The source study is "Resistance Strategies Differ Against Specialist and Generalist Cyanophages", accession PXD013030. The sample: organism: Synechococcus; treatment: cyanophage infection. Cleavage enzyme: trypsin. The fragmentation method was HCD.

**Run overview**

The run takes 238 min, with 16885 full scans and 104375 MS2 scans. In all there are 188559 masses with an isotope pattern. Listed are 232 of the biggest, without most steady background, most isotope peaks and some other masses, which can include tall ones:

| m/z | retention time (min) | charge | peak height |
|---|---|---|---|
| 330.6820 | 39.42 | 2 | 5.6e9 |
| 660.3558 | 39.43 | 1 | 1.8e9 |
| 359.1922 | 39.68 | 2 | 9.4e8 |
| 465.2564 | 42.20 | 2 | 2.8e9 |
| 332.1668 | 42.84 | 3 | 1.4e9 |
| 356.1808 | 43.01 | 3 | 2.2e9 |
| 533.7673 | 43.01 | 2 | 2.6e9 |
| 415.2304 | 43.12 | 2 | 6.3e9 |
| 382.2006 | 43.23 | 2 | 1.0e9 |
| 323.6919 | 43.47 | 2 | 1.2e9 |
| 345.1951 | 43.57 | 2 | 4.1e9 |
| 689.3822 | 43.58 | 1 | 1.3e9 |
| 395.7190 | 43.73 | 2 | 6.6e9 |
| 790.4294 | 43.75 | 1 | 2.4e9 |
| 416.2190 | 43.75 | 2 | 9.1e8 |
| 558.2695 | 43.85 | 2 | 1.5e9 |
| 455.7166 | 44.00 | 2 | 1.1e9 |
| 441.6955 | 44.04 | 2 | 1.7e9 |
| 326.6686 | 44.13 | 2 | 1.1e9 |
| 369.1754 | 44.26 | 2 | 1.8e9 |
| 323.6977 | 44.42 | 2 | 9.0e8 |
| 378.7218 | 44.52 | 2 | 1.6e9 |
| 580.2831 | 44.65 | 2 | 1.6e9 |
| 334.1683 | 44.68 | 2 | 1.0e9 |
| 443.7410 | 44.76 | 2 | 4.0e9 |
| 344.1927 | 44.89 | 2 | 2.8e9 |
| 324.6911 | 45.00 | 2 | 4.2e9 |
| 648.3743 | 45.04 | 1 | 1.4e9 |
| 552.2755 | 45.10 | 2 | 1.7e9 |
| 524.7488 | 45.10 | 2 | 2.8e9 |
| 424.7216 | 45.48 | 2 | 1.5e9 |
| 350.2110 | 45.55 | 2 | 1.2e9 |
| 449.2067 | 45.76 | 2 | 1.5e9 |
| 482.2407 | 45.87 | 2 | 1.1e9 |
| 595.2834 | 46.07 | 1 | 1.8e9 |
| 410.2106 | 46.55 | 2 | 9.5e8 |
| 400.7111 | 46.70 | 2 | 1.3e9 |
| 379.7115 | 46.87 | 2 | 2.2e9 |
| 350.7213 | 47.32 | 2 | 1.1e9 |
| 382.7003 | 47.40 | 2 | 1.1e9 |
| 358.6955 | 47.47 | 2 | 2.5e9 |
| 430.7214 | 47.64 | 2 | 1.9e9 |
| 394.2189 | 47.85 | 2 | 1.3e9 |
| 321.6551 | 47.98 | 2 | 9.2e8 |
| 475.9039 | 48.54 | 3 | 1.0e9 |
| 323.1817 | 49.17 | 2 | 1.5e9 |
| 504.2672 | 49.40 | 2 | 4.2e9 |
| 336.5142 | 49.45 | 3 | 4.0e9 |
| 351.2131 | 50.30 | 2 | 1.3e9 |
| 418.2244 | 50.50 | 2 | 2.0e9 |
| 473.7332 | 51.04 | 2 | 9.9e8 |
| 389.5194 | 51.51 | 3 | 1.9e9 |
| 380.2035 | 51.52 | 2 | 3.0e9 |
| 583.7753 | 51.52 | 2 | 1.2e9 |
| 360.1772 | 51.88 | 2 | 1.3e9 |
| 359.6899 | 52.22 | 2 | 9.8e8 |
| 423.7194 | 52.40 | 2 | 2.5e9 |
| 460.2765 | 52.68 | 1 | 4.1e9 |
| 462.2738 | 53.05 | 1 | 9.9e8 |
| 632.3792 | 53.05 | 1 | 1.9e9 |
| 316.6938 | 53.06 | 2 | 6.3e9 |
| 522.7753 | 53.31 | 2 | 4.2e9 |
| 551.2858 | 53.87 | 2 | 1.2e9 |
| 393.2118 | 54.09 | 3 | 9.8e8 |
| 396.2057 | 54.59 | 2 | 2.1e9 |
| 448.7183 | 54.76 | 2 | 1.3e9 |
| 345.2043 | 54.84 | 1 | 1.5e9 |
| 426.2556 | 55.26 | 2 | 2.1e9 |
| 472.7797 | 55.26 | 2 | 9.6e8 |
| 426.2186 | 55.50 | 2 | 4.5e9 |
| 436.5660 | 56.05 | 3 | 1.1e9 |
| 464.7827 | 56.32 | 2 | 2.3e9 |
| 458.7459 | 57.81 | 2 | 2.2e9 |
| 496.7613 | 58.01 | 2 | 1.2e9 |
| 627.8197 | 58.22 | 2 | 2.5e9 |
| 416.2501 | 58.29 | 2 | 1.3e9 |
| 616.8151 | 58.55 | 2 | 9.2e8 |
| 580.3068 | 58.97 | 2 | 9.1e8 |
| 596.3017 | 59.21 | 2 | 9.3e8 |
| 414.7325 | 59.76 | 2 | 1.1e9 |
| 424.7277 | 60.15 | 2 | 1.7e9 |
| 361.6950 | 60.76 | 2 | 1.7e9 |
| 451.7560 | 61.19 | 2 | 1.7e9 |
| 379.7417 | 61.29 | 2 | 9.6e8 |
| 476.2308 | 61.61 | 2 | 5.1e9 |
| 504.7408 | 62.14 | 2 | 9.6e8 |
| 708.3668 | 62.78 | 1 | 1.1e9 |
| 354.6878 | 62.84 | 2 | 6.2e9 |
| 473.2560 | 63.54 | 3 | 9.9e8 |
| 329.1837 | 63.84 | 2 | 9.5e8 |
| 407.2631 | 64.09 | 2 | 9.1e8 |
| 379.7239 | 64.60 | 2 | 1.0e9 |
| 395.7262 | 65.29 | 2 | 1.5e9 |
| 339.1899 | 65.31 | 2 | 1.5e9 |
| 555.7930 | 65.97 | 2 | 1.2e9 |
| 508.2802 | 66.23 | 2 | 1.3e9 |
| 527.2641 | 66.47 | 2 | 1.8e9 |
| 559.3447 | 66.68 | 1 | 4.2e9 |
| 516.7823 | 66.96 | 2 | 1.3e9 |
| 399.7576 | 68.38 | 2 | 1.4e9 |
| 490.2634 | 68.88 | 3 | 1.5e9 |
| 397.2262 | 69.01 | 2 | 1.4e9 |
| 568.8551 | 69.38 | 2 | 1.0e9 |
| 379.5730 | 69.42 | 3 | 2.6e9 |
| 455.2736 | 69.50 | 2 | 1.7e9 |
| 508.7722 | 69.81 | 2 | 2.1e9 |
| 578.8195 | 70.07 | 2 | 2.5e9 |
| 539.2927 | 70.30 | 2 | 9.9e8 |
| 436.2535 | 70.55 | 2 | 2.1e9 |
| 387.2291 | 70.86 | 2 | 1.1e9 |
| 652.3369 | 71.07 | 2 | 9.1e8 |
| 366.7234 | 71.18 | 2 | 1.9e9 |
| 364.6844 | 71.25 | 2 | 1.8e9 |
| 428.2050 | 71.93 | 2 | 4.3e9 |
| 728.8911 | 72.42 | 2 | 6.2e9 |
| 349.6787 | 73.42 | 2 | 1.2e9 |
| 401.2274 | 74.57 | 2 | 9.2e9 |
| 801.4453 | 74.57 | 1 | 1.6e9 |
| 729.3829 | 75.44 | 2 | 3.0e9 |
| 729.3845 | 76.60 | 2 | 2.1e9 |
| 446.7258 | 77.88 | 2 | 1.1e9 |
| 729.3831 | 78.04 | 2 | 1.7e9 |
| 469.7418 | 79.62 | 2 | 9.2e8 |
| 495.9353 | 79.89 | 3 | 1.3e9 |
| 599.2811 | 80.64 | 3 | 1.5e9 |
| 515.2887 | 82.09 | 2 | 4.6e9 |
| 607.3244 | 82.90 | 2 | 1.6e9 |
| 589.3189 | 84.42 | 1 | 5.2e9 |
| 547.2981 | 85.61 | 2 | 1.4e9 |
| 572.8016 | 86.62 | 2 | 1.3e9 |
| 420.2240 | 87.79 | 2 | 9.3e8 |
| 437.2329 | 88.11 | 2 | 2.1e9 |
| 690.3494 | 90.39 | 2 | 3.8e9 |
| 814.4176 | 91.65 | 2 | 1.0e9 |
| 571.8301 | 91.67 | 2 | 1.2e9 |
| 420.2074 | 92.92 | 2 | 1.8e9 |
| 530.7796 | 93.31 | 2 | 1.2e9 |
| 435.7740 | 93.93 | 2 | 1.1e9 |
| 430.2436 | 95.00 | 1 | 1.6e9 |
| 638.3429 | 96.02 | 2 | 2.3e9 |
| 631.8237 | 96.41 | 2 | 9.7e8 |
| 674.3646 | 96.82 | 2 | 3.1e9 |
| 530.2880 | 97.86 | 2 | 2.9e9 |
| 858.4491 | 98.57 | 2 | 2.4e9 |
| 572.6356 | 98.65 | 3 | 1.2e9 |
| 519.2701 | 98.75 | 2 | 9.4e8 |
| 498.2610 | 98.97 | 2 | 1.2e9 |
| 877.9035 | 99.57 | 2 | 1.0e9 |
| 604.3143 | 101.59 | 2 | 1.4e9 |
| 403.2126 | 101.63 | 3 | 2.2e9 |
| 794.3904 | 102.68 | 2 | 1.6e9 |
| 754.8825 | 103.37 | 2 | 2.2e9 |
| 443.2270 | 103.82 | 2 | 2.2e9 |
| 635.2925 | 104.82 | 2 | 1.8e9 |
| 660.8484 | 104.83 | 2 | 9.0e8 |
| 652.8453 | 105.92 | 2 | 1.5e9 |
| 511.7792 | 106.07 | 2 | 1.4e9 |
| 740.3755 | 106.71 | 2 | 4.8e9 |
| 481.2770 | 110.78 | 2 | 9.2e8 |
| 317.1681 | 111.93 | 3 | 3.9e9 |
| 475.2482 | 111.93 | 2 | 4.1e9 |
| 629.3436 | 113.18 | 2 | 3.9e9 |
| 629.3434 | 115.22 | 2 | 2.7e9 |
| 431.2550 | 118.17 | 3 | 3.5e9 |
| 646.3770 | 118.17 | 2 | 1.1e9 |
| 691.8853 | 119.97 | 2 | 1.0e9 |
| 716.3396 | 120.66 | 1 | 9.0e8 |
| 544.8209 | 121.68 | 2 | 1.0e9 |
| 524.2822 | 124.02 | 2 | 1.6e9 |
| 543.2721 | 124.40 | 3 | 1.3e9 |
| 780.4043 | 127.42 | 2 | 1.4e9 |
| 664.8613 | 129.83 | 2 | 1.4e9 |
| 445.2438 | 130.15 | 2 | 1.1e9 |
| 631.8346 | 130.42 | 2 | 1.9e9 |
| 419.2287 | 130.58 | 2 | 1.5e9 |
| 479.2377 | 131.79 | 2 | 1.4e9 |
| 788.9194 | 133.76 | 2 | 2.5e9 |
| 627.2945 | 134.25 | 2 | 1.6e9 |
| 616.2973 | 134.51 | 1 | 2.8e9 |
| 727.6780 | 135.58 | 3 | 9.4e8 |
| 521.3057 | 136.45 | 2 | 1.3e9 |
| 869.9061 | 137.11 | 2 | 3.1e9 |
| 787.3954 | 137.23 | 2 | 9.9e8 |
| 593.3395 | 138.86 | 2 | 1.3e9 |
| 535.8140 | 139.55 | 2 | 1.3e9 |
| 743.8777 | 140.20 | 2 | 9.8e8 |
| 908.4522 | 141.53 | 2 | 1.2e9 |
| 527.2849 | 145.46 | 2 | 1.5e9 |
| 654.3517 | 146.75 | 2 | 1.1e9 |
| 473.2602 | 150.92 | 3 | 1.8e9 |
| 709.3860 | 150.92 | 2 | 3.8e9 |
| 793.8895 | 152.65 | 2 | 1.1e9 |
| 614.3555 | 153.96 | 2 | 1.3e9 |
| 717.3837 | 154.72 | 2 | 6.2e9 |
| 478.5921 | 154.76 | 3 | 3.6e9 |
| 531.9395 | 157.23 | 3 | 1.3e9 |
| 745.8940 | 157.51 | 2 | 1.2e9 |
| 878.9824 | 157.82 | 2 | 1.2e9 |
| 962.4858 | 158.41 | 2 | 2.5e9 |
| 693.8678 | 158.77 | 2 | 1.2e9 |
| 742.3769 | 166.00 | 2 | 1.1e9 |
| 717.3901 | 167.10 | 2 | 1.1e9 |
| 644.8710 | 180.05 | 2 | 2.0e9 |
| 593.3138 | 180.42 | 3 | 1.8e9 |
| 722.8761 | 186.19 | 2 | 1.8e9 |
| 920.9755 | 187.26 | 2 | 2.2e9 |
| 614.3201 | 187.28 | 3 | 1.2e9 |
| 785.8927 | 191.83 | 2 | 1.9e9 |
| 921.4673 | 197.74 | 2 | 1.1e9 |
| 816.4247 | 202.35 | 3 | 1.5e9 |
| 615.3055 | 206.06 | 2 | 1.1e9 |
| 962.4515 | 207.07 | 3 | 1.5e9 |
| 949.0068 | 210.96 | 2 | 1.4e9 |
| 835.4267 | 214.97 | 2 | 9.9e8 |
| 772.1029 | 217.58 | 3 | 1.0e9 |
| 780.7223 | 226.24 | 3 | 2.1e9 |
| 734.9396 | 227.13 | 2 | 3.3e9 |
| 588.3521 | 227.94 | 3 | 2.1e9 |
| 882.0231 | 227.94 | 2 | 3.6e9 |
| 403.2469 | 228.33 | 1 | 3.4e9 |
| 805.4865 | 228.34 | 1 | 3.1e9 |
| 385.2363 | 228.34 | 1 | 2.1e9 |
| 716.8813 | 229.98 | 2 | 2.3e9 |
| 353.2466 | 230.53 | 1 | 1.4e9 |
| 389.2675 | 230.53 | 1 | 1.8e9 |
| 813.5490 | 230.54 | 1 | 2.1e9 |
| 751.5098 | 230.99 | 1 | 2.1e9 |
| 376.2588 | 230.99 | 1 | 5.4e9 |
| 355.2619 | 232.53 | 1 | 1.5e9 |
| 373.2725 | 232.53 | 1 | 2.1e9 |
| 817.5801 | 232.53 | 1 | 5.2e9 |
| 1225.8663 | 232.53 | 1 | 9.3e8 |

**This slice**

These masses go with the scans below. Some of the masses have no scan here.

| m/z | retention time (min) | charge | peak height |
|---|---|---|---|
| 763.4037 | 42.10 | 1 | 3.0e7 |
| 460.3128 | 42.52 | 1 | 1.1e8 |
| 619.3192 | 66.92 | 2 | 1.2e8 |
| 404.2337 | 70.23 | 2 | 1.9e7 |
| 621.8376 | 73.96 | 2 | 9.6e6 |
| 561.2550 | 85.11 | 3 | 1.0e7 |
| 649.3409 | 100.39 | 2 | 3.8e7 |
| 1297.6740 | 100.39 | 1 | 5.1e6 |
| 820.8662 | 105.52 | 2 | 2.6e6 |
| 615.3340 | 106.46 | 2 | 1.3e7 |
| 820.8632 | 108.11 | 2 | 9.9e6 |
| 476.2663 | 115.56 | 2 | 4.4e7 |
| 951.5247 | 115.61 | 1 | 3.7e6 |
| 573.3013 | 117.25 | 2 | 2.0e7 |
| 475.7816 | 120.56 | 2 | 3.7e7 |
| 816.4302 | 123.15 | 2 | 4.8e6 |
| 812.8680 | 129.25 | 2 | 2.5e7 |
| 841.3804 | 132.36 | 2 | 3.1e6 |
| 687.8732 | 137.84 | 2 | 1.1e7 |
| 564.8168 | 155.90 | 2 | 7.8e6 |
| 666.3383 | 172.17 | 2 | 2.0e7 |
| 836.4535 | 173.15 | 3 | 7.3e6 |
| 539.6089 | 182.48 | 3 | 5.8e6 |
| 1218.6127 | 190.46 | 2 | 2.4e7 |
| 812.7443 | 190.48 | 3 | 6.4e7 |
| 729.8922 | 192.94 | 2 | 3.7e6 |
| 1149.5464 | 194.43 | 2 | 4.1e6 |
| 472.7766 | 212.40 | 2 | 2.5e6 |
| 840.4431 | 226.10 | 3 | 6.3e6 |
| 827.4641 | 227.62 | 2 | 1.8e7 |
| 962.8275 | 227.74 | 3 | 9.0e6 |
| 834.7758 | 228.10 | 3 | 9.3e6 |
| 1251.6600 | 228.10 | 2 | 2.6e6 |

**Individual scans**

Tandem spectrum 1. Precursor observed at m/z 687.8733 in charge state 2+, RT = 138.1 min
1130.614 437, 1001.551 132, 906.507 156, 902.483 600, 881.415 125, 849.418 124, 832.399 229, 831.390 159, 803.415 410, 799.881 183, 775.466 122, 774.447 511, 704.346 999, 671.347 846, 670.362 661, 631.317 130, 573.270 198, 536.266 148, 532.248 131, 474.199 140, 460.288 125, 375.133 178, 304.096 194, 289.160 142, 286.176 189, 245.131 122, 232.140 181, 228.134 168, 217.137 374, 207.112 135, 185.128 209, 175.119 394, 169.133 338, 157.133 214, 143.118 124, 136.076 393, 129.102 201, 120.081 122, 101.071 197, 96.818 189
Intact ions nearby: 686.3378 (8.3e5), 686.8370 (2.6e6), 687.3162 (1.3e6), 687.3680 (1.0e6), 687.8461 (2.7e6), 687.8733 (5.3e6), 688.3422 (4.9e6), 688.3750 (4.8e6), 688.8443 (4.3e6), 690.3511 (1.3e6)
Proposed peptide: LMGGLEGSAVTAIR 80%
Fragment ions: y1 (175.119), a2 (217.137), b2 (245.131), y4 (460.288), y8 (774.447), y12 (1130.614)

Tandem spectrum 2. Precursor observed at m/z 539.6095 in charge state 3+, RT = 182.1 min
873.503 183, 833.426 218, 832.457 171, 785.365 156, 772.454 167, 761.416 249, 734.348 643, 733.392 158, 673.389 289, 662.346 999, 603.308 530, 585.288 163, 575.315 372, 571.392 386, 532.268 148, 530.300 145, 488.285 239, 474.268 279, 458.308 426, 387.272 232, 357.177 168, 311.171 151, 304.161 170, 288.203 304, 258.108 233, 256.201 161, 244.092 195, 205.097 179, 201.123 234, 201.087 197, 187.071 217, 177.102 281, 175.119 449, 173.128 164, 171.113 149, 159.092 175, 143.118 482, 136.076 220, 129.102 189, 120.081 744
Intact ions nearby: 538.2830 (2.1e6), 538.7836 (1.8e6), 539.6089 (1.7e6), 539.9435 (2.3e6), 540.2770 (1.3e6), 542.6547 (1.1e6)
Proposed peptide: ADAVEVAEAVSSAELR 99%
Fragment ions: y1 (175.119), b2 (187.071), b3 (258.108), y2 (288.203), b4 (357.177), y4 (488.285), y5 (575.315), b6 (585.288), y6 (662.346), y7 (761.416), b8 (785.365), y8 (832.457)

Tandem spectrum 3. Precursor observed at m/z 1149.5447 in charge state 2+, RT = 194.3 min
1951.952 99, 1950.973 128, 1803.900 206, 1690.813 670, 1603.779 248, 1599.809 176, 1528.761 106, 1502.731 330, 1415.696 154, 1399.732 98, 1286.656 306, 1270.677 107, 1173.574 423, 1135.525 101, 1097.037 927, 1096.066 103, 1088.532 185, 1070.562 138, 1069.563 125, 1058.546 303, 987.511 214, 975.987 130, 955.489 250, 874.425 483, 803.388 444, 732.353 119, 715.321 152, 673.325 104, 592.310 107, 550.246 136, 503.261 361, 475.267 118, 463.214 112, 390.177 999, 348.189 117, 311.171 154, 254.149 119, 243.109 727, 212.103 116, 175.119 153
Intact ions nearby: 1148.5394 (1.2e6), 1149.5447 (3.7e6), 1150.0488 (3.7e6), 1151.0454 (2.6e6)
Proposed peptide: no reliable match

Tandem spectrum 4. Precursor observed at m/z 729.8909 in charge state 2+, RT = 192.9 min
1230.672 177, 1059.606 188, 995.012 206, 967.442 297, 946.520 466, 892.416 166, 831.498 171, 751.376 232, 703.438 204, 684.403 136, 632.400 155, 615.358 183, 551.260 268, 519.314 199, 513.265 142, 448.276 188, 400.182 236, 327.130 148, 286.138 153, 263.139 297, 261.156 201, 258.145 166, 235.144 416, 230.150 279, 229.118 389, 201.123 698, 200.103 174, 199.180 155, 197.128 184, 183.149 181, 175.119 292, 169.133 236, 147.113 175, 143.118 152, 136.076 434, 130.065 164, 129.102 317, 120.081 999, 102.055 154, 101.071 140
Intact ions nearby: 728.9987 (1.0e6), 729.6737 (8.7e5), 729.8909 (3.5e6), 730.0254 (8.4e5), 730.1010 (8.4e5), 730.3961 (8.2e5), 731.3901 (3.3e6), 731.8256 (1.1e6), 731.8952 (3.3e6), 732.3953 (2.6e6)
Proposed peptide: DLGNLDQALASTLK 99%
Fragment ions: immonium Q (101.071), y1-H2O (129.102), y1 (147.113), a2 (201.123), b2 (229.118), a3 (258.145), b3 (286.138), b4 (400.182), y4 (448.276), b5 (513.265), y5 (519.314), y6 (632.400), y7 (703.438), y8 (831.498), y9 (946.520), y10 (1059.606), y12 (1230.672)

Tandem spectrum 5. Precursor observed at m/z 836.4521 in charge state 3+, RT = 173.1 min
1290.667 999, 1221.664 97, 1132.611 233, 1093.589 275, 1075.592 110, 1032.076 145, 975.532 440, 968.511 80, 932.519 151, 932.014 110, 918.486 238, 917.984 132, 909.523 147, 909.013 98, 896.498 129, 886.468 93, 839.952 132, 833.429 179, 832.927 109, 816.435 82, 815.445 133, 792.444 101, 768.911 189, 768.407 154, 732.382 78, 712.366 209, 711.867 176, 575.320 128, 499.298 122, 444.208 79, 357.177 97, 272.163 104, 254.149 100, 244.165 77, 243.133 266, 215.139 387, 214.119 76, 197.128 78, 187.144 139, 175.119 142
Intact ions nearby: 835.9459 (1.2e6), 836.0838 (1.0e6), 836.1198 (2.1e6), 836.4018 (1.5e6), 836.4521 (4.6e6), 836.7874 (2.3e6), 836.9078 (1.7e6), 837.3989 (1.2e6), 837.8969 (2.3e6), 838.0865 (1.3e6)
Proposed peptide: LENSLSAIAASEVKPTNTFTATLK isolated at M+1 90%
Fragment ions: a2 (215.139), b2 (243.133), internal-LSA-H2O (254.149), internal-LSA (272.163), b3 (357.177), b4 (444.208), y14 2+ (768.911), y16 2+ (839.952), y17 2+ (896.498), y18 2+ (932.014), y18 2+ iso1 (932.519), y19 2+ (975.532), y20 2+ (1032.076), y21 2+ (1075.592), y10 (1093.589), y22 2+ (1132.611)

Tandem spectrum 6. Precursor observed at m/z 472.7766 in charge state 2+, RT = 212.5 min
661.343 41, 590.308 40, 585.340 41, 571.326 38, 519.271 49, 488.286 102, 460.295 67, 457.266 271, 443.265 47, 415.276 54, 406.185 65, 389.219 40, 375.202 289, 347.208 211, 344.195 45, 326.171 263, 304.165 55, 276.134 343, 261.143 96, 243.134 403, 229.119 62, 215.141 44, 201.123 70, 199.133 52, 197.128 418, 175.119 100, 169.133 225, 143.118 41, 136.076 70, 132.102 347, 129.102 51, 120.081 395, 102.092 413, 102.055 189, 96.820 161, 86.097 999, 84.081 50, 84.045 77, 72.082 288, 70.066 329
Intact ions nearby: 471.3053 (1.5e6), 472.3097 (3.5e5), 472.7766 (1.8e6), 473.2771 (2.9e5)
Proposed peptide: AGFVIPVEI 99%
Fragment ions: immonium P (70.066), immonium V (72.082), immonium E-H2O (84.045), immonium L/I (86.097), immonium E (102.055), immonium F (120.081), y1 (132.102), internal-PV-CO (169.133), internal-PV (197.128), internal-VE-CO (201.123), internal-VE (229.119), y2-H2O (243.134), y2 (261.143), b3 (276.134), internal-GFV (304.165), internal-PVE (326.171), a4 (347.208), b4 (375.202), y4 (457.266), b5 (488.286), b6 (585.340)

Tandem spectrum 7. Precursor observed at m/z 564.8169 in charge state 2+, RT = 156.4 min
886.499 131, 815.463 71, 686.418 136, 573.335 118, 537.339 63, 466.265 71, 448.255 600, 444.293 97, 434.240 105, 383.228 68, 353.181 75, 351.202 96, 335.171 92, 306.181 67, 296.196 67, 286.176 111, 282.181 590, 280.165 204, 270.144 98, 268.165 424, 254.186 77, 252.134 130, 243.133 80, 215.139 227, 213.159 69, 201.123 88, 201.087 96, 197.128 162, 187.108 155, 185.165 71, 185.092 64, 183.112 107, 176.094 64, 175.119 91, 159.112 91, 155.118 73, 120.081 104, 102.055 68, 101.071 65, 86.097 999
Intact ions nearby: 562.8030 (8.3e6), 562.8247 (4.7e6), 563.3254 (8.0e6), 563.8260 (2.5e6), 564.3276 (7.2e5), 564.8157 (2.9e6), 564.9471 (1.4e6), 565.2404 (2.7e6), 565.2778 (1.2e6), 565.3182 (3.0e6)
Proposed peptide: ELAELEGLVR 99%
Fragment ions: immonium L/I (86.097), a1 (102.055), y1 (175.119), a2 (215.139), b2 (243.133), a3 (286.176), y4 (444.293), y5 (573.335), y6 (686.418), y7 (815.463), y8 (886.499)

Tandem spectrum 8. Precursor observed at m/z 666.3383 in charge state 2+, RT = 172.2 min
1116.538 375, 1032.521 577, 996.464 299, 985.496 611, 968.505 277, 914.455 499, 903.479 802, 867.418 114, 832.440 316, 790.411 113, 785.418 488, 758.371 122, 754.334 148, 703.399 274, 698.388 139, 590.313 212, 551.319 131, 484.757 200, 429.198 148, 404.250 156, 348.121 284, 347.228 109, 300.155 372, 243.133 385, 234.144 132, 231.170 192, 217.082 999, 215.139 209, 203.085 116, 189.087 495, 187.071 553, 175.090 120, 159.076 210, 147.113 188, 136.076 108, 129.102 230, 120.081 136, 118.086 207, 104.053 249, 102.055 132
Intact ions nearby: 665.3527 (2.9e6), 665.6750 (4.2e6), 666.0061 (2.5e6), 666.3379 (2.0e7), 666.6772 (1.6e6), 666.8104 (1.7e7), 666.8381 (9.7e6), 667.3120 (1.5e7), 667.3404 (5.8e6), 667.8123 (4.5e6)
Proposed peptide: DALEAEINELSK 99%
Fragment ions: immonium E (102.055), y1-H2O (129.102), y1 (147.113), a2 (159.076), b2 (187.071), y2 (234.144), b3 (300.155), y3 (347.228), b4 (429.198), y5 (590.313), y6 (703.399), y7 (832.440), y8 (903.479), y9 (1032.521)

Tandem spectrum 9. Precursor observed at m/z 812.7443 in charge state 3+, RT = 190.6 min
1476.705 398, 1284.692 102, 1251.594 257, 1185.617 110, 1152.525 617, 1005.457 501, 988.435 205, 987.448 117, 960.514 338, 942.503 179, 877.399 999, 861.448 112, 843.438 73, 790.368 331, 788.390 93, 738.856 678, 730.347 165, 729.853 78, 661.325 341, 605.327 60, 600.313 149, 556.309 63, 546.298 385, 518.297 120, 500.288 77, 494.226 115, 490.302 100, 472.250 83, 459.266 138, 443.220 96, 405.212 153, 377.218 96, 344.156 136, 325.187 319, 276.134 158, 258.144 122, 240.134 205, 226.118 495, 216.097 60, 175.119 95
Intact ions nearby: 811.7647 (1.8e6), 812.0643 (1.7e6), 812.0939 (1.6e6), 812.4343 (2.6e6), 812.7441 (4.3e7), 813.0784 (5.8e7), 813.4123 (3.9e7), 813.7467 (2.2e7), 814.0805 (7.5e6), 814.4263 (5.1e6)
Proposed peptide: GSLFLSQQVPQVFQSEDSGNIR 99%
Fragment ions: y1 (175.119), internal-SQ (216.097), internal-PQ (226.118), b3-H2O (240.134), b3 (258.144), internal-FQ (276.134), internal-QVP (325.187), internal-SQQ (344.156), a4 (377.218), b4 (405.212), y4 (459.266), a5 (490.302), y9-H2O 2+ (494.226), b5-H2O (500.288), b5 (518.297), y5 (546.298), internal-PQVFQ (600.313), b6 (605.327), y6 (661.325), y13-H2O 2+ (729.853), y13-NH3 2+ (730.347), y13 2+ (738.856), y14 2+ (788.390), y7 (790.368), b8-H2O (843.438), b8 (861.448), y8 (877.399), b9-H2O (942.503), b9 (960.514), y9-H2O (987.448), y9-NH3 (988.435), y9 (1005.457), y10 (1152.525), b11 (1185.617), y11 (1251.594), b12 (1284.692), y13 (1476.705)

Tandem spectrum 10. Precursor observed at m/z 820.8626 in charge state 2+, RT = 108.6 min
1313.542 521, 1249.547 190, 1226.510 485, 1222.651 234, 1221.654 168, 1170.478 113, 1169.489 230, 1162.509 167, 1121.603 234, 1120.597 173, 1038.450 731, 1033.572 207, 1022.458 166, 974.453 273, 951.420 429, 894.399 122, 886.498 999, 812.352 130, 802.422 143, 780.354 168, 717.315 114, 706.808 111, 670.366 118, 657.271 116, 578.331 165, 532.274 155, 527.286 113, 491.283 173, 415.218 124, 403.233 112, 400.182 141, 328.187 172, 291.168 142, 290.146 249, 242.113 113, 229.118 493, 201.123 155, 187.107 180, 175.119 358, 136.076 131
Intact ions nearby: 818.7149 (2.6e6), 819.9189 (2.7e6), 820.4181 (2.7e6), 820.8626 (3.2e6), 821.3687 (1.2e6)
Proposed peptide: LDVSGMSGNTM[Oxidation]EIDR 99%
Fragment ions: y1 (175.119), internal-VS (187.107), a2 (201.123), b2 (229.118), y2 (290.146), b3 (328.187), y3 (403.233), b4 (415.218), y4 (532.274), y12 2+ (657.271), y13 2+ (706.808), y6 (780.354), prec-NH3 2+ (812.352), y7 (894.399), y8 (951.420), y9-CH4SO (974.453), y9 (1038.450), y11-CH4SO (1162.509), y10 (1169.489), y11 (1226.510), y12-CH4SO (1249.547), y12 (1313.542)

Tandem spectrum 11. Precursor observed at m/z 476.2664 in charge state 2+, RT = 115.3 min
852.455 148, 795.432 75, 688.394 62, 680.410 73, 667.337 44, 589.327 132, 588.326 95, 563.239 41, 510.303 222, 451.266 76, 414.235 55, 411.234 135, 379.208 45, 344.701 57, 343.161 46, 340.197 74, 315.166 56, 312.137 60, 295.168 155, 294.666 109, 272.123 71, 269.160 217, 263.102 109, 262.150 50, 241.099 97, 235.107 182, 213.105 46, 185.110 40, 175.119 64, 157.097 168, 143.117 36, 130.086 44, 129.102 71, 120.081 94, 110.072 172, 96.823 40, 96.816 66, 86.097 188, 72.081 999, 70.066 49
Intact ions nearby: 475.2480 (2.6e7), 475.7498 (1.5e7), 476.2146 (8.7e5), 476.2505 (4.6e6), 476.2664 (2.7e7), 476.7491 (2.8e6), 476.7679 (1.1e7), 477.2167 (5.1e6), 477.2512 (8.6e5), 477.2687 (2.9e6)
Proposed peptide: VGDGLVAAHI 99%
Fragment ions: immonium V (72.081), immonium L/I (86.097), immonium H (110.072), a2 (129.102), b2 (157.097), y2 (269.160), b3 (272.123), y3 (340.197), internal-GDGL (343.161), internal-VAAH (379.208), y4 (411.234), y5 (510.303), y7 (680.410), y8 (795.432), y9 (852.455)

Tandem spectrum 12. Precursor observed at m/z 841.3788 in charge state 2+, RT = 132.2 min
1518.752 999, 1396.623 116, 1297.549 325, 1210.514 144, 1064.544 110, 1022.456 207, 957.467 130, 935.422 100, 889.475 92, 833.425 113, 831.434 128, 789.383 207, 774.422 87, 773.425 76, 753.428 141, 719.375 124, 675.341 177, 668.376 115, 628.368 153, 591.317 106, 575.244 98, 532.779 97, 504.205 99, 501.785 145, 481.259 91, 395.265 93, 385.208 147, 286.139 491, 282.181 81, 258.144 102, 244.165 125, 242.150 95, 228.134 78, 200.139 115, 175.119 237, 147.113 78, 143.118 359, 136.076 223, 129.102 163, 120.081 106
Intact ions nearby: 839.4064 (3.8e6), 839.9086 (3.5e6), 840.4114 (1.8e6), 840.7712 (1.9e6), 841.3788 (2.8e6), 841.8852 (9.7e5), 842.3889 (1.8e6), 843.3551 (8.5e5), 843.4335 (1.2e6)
Proposed peptide: [Carbamidomethyl]-LDVSGMSGNTMEIDR 35%
Fragment ions: a1 (143.118), y1 (175.119), a2 (258.144), b2 (286.139), b3 (385.208), y8 (935.422), y9 (1022.456), y11 (1210.514), y12 (1297.549), y13 (1396.623)

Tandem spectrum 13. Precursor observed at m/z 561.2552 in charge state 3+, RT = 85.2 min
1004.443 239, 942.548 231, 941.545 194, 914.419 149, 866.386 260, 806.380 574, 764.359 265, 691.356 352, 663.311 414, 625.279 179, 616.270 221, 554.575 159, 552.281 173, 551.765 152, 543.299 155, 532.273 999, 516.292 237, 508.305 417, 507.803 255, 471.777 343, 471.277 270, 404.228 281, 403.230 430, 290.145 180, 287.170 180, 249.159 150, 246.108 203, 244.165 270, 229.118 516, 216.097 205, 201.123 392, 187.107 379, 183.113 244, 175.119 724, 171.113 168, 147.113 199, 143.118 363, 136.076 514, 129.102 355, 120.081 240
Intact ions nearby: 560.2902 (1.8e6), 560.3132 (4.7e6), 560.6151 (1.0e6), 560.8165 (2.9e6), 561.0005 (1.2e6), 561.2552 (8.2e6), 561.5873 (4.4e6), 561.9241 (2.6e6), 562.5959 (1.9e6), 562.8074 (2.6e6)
Proposed peptide: [Carbamidomethyl]-LDVSGMSGNTMEIDR 30%; LDVSGM[Carbamidomethyl]SGNTMEIDR 25%
Fragment ions (top candidate): a1 (143.118), b1 (171.113), y1 (175.119), y2 (290.145), y3 (403.230), y4 (532.273), y5 (663.311), y6 (764.359), y9-H2O (1004.443)

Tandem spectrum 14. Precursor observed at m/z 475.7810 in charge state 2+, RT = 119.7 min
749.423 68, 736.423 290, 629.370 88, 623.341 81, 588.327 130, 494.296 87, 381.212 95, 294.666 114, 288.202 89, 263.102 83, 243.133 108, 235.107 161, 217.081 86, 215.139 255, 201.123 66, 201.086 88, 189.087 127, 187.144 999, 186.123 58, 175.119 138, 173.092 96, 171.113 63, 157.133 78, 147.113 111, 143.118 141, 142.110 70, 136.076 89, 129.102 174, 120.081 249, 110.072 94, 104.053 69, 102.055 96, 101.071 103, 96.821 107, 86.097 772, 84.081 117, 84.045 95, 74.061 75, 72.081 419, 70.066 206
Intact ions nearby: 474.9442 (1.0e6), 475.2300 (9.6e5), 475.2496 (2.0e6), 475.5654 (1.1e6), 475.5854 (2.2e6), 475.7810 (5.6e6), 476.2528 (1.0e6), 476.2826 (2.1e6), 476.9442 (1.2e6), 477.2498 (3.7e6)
Proposed peptide: TILEIYAK 99%
Fragment ions: a1 (74.061), immonium E-H2O (84.045), immonium K-NH3 (84.081), immonium L/I (86.097), immonium E (102.055), y1-H2O (129.102), immonium Y (136.076), y1 (147.113), a2 (187.144), y2-NH3 (201.123), b2 (215.139), internal-YA (235.107), internal-LE (243.133), y3 (381.212), y4 (494.296), y5 (623.341), y6 (736.423)

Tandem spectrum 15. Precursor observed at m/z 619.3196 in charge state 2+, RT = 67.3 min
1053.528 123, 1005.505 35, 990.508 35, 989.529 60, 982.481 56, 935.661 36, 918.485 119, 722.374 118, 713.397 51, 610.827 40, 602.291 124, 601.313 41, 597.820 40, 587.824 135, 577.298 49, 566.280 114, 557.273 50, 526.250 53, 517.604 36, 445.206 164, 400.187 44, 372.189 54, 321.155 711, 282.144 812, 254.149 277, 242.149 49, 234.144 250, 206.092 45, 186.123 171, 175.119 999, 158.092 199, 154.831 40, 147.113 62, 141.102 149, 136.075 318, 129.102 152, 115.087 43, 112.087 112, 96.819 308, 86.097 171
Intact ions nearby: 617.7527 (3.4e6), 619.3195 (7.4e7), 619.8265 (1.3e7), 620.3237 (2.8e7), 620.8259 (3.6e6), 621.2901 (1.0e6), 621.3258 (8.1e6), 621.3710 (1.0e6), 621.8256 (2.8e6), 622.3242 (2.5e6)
Proposed peptide: not identified

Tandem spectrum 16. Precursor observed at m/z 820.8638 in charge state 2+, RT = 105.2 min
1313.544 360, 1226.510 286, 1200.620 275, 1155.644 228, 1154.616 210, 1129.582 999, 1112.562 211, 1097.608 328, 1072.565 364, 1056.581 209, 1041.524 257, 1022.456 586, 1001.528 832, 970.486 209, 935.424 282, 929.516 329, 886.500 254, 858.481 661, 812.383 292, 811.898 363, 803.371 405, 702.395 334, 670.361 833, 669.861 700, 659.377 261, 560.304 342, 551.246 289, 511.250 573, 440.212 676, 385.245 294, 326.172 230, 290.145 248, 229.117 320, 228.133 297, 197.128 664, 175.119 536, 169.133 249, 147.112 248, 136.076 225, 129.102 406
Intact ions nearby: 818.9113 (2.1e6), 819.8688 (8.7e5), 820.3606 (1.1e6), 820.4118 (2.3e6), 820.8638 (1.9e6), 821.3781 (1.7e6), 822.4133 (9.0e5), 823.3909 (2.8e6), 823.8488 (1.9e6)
Same precursor as scan 10, but 3 min earlier. A modification may sit on another residue here, which would move the fragments between the two sites. Shared peaks include that scan's b2, y1, y2, y11 and y12.
Proposed peptide: LDVSGM[Oxidation]SGNTMEIDR 99%
Fragment ions: y1 (175.119), b2 (229.117), y2 (290.145), y8 (935.424), y9 (1022.456), y11 (1226.510), y12 (1313.544)

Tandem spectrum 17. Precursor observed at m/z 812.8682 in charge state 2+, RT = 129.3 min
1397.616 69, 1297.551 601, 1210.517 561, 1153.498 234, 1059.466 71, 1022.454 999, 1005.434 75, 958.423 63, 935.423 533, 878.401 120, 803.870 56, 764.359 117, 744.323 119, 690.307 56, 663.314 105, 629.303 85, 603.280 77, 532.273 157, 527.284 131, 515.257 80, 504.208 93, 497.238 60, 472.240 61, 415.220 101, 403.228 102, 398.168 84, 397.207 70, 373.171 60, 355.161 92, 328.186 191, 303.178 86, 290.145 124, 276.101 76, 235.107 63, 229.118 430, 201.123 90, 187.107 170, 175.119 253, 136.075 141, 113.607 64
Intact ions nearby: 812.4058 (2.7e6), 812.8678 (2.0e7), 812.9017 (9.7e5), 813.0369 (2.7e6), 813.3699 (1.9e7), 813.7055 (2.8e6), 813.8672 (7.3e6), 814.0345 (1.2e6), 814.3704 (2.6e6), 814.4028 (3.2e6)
Relative to scan 10, this peptide measures about 15.99 Da lighter. Shared peaks include scan 10's b2, b3, b4, y1, y2, y3 and y4. Shifted by that mass: scan 10's y6 to 764.359, y7 to 878.401, y8 to 935.423, y9 to 1022.454, y10 to 1153.498.
Proposed peptide: LDVSGMSGNTMEIDR 99%
Fragment ions: y1 (175.119), internal-VS (187.107), a2 (201.123), b2 (229.118), internal-SGM (276.101), y2 (290.145), b3 (328.186), b4-H2O (397.207), y3 (403.228), b4 (415.220), b5 (472.240), y4 (532.273), b6 (603.280), y5 (663.314), b7 (690.307), y6 (764.359), prec-H2O 2+ (803.870), y7 (878.401), y8 (935.423), y9-NH3 (1005.434), y9 (1022.454), y10 (1153.498), y11 (1210.517), y12 (1297.551)
Probable second peptide in the scan: AYYVLNPNDEQATDVDNPDQR [z=3] - b2 (235.107), y2 (303.178), b3 (398.168), b4 (497.238), y4 (515.257), y5 (629.303), y6 (744.323), y8 (958.423), y9 (1059.466)

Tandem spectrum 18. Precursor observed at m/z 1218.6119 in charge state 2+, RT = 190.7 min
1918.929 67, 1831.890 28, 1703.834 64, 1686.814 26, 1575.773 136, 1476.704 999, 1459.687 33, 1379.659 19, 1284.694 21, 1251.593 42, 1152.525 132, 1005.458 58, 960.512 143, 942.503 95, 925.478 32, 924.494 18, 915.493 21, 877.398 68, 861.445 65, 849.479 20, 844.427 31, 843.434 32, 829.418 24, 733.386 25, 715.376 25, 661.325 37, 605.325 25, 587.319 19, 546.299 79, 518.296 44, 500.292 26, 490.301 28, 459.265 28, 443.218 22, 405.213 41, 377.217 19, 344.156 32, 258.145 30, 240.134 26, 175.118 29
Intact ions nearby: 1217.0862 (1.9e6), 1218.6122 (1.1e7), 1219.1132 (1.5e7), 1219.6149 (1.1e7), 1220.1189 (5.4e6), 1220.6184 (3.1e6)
The same neutral mass as scan 9, at another charge and at about the same time. Recurring here: that scan's y4, y5, y6, y8, y9, y10, y11 and y13.
Proposed peptide: GSLFLSQQVPQVFQSEDSGNIR 99%
Fragment ions: y1 (175.118), b3-H2O (240.134), b3 (258.145), internal-SQQ (344.156), a4 (377.217), b4 (405.213), y4 (459.265), a5 (490.301), b5 (518.296), y5 (546.299), b6-H2O (587.319), b6 (605.325), y6 (661.325), b7-H2O (715.376), b7 (733.386), b8-H2O (843.434), b8 (861.445), y8 (877.398), b9-H2O (942.503), b9 (960.512), y9 (1005.458), y10 (1152.525), y11 (1251.593), b12 (1284.694), y12 (1379.659), y13-NH3 (1459.687), y13 (1476.704), y14 (1575.773), y15-NH3 (1686.814), y15 (1703.834), y16 (1831.890), y17 (1918.929)

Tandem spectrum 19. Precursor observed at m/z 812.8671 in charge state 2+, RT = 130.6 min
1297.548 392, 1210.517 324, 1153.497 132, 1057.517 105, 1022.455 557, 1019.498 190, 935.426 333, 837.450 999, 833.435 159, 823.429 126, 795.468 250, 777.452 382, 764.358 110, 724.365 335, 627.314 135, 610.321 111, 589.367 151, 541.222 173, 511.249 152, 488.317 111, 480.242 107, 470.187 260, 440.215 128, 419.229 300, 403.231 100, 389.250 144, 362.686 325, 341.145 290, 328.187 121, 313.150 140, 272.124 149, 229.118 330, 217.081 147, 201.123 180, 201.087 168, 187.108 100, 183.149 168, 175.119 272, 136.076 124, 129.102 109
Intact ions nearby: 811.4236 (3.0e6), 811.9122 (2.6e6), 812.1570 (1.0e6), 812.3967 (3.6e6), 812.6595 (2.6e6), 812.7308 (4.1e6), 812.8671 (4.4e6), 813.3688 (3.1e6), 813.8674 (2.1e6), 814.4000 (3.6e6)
Same precursor as scan 17. The peaks in common include scan 17's y1, y3, y6, y8, y9, y10, y11 and y12.
Proposed peptide: LDVSGMSGNTMEIDR 99%
Fragment ions: y1 (175.119), a2 (201.123), b2 (229.118), b3 (328.187), y3 (403.231), y6 (764.358), y8 (935.426), y9 (1022.455), y10 (1153.497), y11 (1210.517), y12 (1297.548)

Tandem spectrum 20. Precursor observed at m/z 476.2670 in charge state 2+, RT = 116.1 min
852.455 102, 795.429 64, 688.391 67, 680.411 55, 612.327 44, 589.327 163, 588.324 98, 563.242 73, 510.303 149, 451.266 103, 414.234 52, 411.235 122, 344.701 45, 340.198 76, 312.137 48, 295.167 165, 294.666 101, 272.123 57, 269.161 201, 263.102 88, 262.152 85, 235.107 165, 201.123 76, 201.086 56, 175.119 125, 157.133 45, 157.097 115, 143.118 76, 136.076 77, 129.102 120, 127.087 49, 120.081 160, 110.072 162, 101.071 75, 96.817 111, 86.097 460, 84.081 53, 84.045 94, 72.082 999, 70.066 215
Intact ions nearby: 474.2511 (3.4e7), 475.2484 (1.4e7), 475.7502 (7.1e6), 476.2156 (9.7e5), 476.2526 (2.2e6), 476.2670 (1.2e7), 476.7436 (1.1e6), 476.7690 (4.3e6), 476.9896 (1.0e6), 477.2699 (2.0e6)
Same precursor as scan 11. Shared peaks include that scan's b3, y2, y3, y4, y5, y7, y8 and y9.
Proposed peptide: VGDGLVAAHI 99%
Fragment ions: immonium V (72.082), immonium L/I (86.097), immonium H (110.072), a2 (129.102), b2 (157.097), y2 (269.161), b3 (272.123), y3 (340.198), y4 (411.235), y5 (510.303), b7 (612.327), y7 (680.411), y8 (795.429), y9 (852.455)

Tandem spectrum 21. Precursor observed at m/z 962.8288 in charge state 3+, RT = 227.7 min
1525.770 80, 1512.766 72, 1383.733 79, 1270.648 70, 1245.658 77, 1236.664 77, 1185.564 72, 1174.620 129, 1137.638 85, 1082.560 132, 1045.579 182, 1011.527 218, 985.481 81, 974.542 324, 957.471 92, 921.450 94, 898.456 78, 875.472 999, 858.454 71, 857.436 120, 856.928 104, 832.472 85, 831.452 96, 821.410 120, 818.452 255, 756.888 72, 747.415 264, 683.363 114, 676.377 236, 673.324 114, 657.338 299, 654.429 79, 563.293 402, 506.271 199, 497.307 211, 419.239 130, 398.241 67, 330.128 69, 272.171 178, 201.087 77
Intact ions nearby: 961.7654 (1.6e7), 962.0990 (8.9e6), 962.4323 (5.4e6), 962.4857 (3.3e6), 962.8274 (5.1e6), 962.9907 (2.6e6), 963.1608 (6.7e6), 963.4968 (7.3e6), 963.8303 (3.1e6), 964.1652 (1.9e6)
Proposed peptide: IGVQVC[Carbamidomethyl]PSGIASTLEEAEAVGAAIGSFPR 99%
Fragment ions: internal-EA (201.087), y2 (272.171), internal-EEA (330.128), b4 (398.241), y3 (419.239), b5 (497.307), y4 (506.271), y5 (563.293), b6 (657.338), y6 (676.377), y7 (747.415), y8 (818.452), y9-NH3 (858.454), y9 (875.472), y10 (974.542), b10 (1011.527), y11 (1045.579), b11 (1082.560), y12 (1174.620), y13 (1245.658), b13 (1270.648), b14 (1383.733), b15 (1512.766)

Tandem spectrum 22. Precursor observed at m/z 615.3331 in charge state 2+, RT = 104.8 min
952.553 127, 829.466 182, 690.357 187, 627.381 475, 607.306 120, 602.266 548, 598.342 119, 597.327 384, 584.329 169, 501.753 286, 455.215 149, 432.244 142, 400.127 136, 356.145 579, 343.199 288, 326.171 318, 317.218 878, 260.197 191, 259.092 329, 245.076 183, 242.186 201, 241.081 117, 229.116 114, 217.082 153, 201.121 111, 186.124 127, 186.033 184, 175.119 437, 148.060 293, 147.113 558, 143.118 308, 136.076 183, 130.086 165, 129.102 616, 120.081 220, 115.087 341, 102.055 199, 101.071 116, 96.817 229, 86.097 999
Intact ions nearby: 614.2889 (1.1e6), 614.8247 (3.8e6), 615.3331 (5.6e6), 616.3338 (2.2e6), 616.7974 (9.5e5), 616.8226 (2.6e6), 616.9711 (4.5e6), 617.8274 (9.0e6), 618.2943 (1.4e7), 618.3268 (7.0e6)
Proposed peptide: GKVTAGLPLDEE isolated at M+1 55%
Fragment ions: immonium L/I (86.097), immonium E (102.055), y1 (148.060), b2 (186.124), y2-H2O (259.092), internal-PLD (326.171), internal-TAGL (343.199), internal-PLDE (455.215), y5 (602.266), b7 (627.381), b10 (952.553)

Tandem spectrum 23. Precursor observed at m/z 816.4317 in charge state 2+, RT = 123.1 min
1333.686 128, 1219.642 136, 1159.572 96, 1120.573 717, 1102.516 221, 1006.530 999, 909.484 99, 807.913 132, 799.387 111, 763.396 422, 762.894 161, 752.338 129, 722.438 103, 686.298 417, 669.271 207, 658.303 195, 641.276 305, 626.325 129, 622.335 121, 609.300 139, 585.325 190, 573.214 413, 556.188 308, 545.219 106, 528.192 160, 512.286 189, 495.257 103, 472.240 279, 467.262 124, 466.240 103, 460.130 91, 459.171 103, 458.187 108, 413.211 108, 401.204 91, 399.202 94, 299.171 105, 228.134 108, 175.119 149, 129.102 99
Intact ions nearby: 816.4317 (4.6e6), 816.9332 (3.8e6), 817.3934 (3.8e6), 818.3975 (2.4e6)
Proposed peptide: IGQNVNPSSIK[Formyl]FSGR 80%
Fragment ions: y1 (175.119), b3 (299.171), b4 (413.211), y4 (466.240), b5-NH3 (495.257), b5 (512.286), b6-NH3 (609.300), y5 (622.335), b6 (626.325), prec-NH3 2+ (807.913), y8 (909.484), y9 (1006.530), y10 (1120.573), y11 (1219.642), y12 (1333.686)

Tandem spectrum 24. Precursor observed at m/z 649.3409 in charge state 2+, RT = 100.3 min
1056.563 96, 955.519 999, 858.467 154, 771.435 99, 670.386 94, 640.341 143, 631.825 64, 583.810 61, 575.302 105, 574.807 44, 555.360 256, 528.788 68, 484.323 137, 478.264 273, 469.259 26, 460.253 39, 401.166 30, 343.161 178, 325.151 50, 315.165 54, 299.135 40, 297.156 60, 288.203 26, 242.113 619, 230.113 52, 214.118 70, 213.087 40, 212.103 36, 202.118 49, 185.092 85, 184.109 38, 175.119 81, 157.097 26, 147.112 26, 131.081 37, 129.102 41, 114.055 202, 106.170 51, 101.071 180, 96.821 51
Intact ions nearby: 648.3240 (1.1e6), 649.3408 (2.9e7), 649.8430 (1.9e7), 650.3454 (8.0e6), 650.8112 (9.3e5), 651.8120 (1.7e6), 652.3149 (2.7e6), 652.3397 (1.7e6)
Proposed peptide: [Acetyl]-AQTPSTDAPVIR 99%
Fragment ions: immonium Q (101.071), b1 (114.055), internal-PS-CO (157.097), y1 (175.119), internal-PS (185.092), internal-QT-CO (202.118), internal-QT-H2O (212.103), a2 (214.118), internal-QT (230.113), b2 (242.113), y2 (288.203), a3 (315.165), b3-H2O (325.151), b3 (343.161), internal-PSTD (401.166), y9-H2O 2+ (469.259), y9 2+ (478.264), y4 (484.323), y10 2+ (528.788), y5 (555.360), y11-H2O 2+ (583.810), prec-H2O 2+ (640.341), y6 (670.386), y7 (771.435), y8 (858.467), y9 (955.519), y10 (1056.563)

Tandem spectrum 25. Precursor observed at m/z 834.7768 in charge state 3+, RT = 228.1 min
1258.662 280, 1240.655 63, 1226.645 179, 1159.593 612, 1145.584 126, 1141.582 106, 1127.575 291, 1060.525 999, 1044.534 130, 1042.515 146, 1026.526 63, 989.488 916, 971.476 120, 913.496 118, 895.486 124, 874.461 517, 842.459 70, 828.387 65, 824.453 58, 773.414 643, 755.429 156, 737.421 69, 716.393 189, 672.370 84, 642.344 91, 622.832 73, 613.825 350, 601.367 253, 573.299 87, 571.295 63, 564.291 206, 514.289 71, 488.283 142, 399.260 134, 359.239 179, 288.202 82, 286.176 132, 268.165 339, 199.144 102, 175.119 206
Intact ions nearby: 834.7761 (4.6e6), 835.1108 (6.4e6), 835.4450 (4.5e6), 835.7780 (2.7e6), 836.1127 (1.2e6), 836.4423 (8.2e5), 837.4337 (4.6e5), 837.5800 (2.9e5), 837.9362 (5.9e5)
Proposed peptide: ATLLDQLSAMTVVVADTGDLEAIR 99%
Fragment ions: y1 (175.119), internal-VV (199.144), b3-H2O (268.165), b3 (286.176), y2 (288.202), y3 (359.239), b4 (399.260), y4 (488.283), b5 (514.289), y11-H2O 2+ (571.295), y5 (601.367), b6 (642.344), y6 (716.393), b7-H2O (737.421), b7 (755.429), y7 (773.414), b8-H2O (824.453), b8 (842.459), y8 (874.461), b9-H2O (895.486), b9 (913.496), y9-H2O (971.476), y9 (989.488), b10-H2O (1026.526), y10-H2O (1042.515), b10 (1044.534), y10 (1060.525), b11-H2O (1127.575), y11-H2O (1141.582), b11 (1145.584), y11 (1159.593), b12-H2O (1226.645), y12-H2O (1240.655), y12 (1258.662)

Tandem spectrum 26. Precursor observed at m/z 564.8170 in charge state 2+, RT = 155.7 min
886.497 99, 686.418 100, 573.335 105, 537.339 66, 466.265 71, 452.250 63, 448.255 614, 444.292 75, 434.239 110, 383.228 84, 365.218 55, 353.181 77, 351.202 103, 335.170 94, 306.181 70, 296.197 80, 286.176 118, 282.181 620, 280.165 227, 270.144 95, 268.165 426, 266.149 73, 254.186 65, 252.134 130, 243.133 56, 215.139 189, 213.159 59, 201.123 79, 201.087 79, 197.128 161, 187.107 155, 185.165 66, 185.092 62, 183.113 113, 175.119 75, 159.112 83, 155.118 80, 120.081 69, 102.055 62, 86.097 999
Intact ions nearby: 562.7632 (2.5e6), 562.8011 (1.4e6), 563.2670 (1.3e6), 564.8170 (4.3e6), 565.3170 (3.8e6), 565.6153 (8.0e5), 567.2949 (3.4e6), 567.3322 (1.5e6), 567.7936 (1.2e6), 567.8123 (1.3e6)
Same precursor as scan 7. Recurring here: scan 7's b2, y1, y4, y5, y6 and y8.
Proposed peptide: ELAELEGLVR 99%
Fragment ions: immonium L/I (86.097), a1 (102.055), y1 (175.119), a2 (215.139), b2 (243.133), a3 (286.176), y4 (444.292), y5 (573.335), y6 (686.418), y8 (886.497)

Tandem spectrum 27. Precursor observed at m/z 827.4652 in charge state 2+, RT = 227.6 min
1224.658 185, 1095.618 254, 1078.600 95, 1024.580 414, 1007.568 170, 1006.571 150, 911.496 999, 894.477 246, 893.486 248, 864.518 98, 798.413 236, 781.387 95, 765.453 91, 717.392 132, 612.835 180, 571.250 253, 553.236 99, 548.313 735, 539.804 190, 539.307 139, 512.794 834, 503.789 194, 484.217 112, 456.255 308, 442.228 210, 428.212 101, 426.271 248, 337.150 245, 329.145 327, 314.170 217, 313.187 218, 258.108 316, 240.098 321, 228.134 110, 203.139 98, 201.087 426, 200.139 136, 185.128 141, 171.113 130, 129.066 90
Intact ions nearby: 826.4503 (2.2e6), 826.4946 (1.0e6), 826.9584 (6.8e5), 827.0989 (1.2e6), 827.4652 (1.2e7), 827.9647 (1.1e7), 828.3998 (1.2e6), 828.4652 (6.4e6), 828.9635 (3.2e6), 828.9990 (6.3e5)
Proposed peptide: QPQFSPLILAEQVAI 90%
Fragment ions: y2-H2O (185.128), y2 (203.139), internal-LAE (314.170), internal-AEQ (329.145), b3-NH3 (337.150), internal-AEQV (428.212), internal-LAEQ (442.228), b4-NH3 (484.217), b5-NH3 (571.250), b7-NH3 (781.387), b7 (798.413), b8-H2O (893.486), b8-NH3 (894.477), b8 (911.496), b9-H2O (1006.571), b9-H2O iso1 (1007.568), b9 (1024.580), b10-NH3 (1078.600), b10 (1095.618), b11 (1224.658)

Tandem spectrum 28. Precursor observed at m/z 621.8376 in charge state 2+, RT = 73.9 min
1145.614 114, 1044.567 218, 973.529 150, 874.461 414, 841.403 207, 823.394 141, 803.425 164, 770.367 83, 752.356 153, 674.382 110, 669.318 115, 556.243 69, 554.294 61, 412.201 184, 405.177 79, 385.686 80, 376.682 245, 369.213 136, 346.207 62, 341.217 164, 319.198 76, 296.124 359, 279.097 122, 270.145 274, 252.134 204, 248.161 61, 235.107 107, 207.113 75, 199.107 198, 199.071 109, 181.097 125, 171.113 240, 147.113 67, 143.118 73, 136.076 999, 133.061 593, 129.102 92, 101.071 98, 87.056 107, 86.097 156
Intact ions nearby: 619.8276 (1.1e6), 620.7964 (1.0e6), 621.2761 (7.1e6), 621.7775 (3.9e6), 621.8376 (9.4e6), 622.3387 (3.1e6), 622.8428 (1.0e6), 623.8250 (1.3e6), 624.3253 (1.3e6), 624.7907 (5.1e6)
Proposed peptide: PTAVAEANAVATK 99%
Fragment ions: immonium N (87.056), y1-H2O (129.102), y1 (147.113), a2 (171.113), b2-H2O (181.097), b2 (199.107), y2 (248.161), b3-H2O (252.134), b3 (270.145), y3 (319.198), a4 (341.217), b4 (369.213), y7 (674.382), y8 (803.425), y9 (874.461), y10 (973.529), y11 (1044.567), y12 (1145.614)

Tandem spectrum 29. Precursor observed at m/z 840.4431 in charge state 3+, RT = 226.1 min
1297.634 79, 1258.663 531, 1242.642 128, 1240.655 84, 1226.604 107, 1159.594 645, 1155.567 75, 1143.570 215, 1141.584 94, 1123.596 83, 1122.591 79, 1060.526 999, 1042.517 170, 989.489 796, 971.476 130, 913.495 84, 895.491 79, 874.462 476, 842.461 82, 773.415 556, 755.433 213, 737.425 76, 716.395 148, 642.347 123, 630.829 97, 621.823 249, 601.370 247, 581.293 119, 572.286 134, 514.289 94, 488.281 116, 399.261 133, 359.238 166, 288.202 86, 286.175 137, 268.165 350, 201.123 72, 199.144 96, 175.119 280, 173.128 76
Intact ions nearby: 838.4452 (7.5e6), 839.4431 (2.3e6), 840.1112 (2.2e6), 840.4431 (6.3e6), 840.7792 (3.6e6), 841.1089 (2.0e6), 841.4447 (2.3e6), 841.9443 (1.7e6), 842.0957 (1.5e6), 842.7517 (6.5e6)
Proposed peptide: ATLLDQLSAM[Oxidation]TVVVADTGDLEAIR isolated at M+1 99%
Fragment ions: internal-LS-CO (173.128), y1 (175.119), internal-VV (199.144), internal-LS (201.123), b3-H2O (268.165), b3 (286.175), y2 (288.202), y3 (359.238), b4 (399.261), y4 (488.281), b5 (514.289), y5 (601.370), b6 (642.347), y6 (716.395), b7-H2O (737.425), b7 (755.433), y7 (773.415), b8 (842.461), y8 (874.462), b9-H2O (895.491), b9 (913.495), y9-H2O (971.476), y9 (989.489), b10-H2O (1042.517), b10 (1060.526), y11-H2O (1141.584), b11-H2O (1143.570), y11 (1159.594), y12-H2O (1240.655), b12-H2O (1242.642), y12 (1258.663)

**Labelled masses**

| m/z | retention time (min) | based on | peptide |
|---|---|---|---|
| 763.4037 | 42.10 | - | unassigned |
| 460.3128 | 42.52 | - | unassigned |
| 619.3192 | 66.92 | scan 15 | unassigned |
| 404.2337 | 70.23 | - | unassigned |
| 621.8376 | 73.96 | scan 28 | PTAVAEANAVATK |
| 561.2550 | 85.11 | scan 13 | [Carbamidomethyl]-LDVSGMSGNTMEIDR (only a guess) |
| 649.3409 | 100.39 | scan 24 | [Acetyl]-AQTPSTDAPVIR |
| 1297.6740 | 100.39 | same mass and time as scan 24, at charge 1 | [Acetyl]-AQTPSTDAPVIR |
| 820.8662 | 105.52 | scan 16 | LDVSGM[Oxidation]SGNTMEIDR |
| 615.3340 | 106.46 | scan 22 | GKVTAGLPLDEE isolated at M+1 (uncertain) |
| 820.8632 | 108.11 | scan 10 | LDVSGMSGNTM[Oxidation]EIDR |
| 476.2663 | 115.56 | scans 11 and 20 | VGDGLVAAHI |
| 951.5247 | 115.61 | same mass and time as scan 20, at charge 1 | VGDGLVAAHI |
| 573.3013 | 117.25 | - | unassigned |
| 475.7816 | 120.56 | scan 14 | TILEIYAK |
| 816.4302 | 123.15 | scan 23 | IGQNVNPSSIK[Formyl]FSGR (uncertain) |
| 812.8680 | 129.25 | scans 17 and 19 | LDVSGMSGNTMEIDR |
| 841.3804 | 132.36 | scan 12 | [Carbamidomethyl]-LDVSGMSGNTMEIDR (only a guess) |
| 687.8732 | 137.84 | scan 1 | LMGGLEGSAVTAIR (uncertain) |
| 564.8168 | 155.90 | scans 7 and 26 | ELAELEGLVR |
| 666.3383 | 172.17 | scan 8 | DALEAEINELSK |
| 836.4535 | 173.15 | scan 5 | LENSLSAIAASEVKPTNTFTATLK isolated at M+1 |
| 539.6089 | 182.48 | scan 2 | ADAVEVAEAVSSAELR |
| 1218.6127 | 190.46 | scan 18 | GSLFLSQQVPQVFQSEDSGNIR |
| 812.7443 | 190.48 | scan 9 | GSLFLSQQVPQVFQSEDSGNIR |
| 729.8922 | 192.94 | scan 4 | DLGNLDQALASTLK |
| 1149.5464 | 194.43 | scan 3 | unassigned |
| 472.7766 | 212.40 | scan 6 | AGFVIPVEI |
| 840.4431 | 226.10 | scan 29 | ATLLDQLSAM[Oxidation]TVVVADTGDLEAIR isolated at M+1 |
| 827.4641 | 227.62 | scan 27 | QPQFSPLILAEQVAI |
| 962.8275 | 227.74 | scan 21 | IGVQVC[Carbamidomethyl]PSGIASTLEEAEAVGAAIGSFPR |
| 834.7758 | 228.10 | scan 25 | ATLLDQLSAMTVVVADTGDLEAIR |
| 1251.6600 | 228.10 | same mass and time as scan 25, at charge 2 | ATLLDQLSAMTVVVADTGDLEAIR |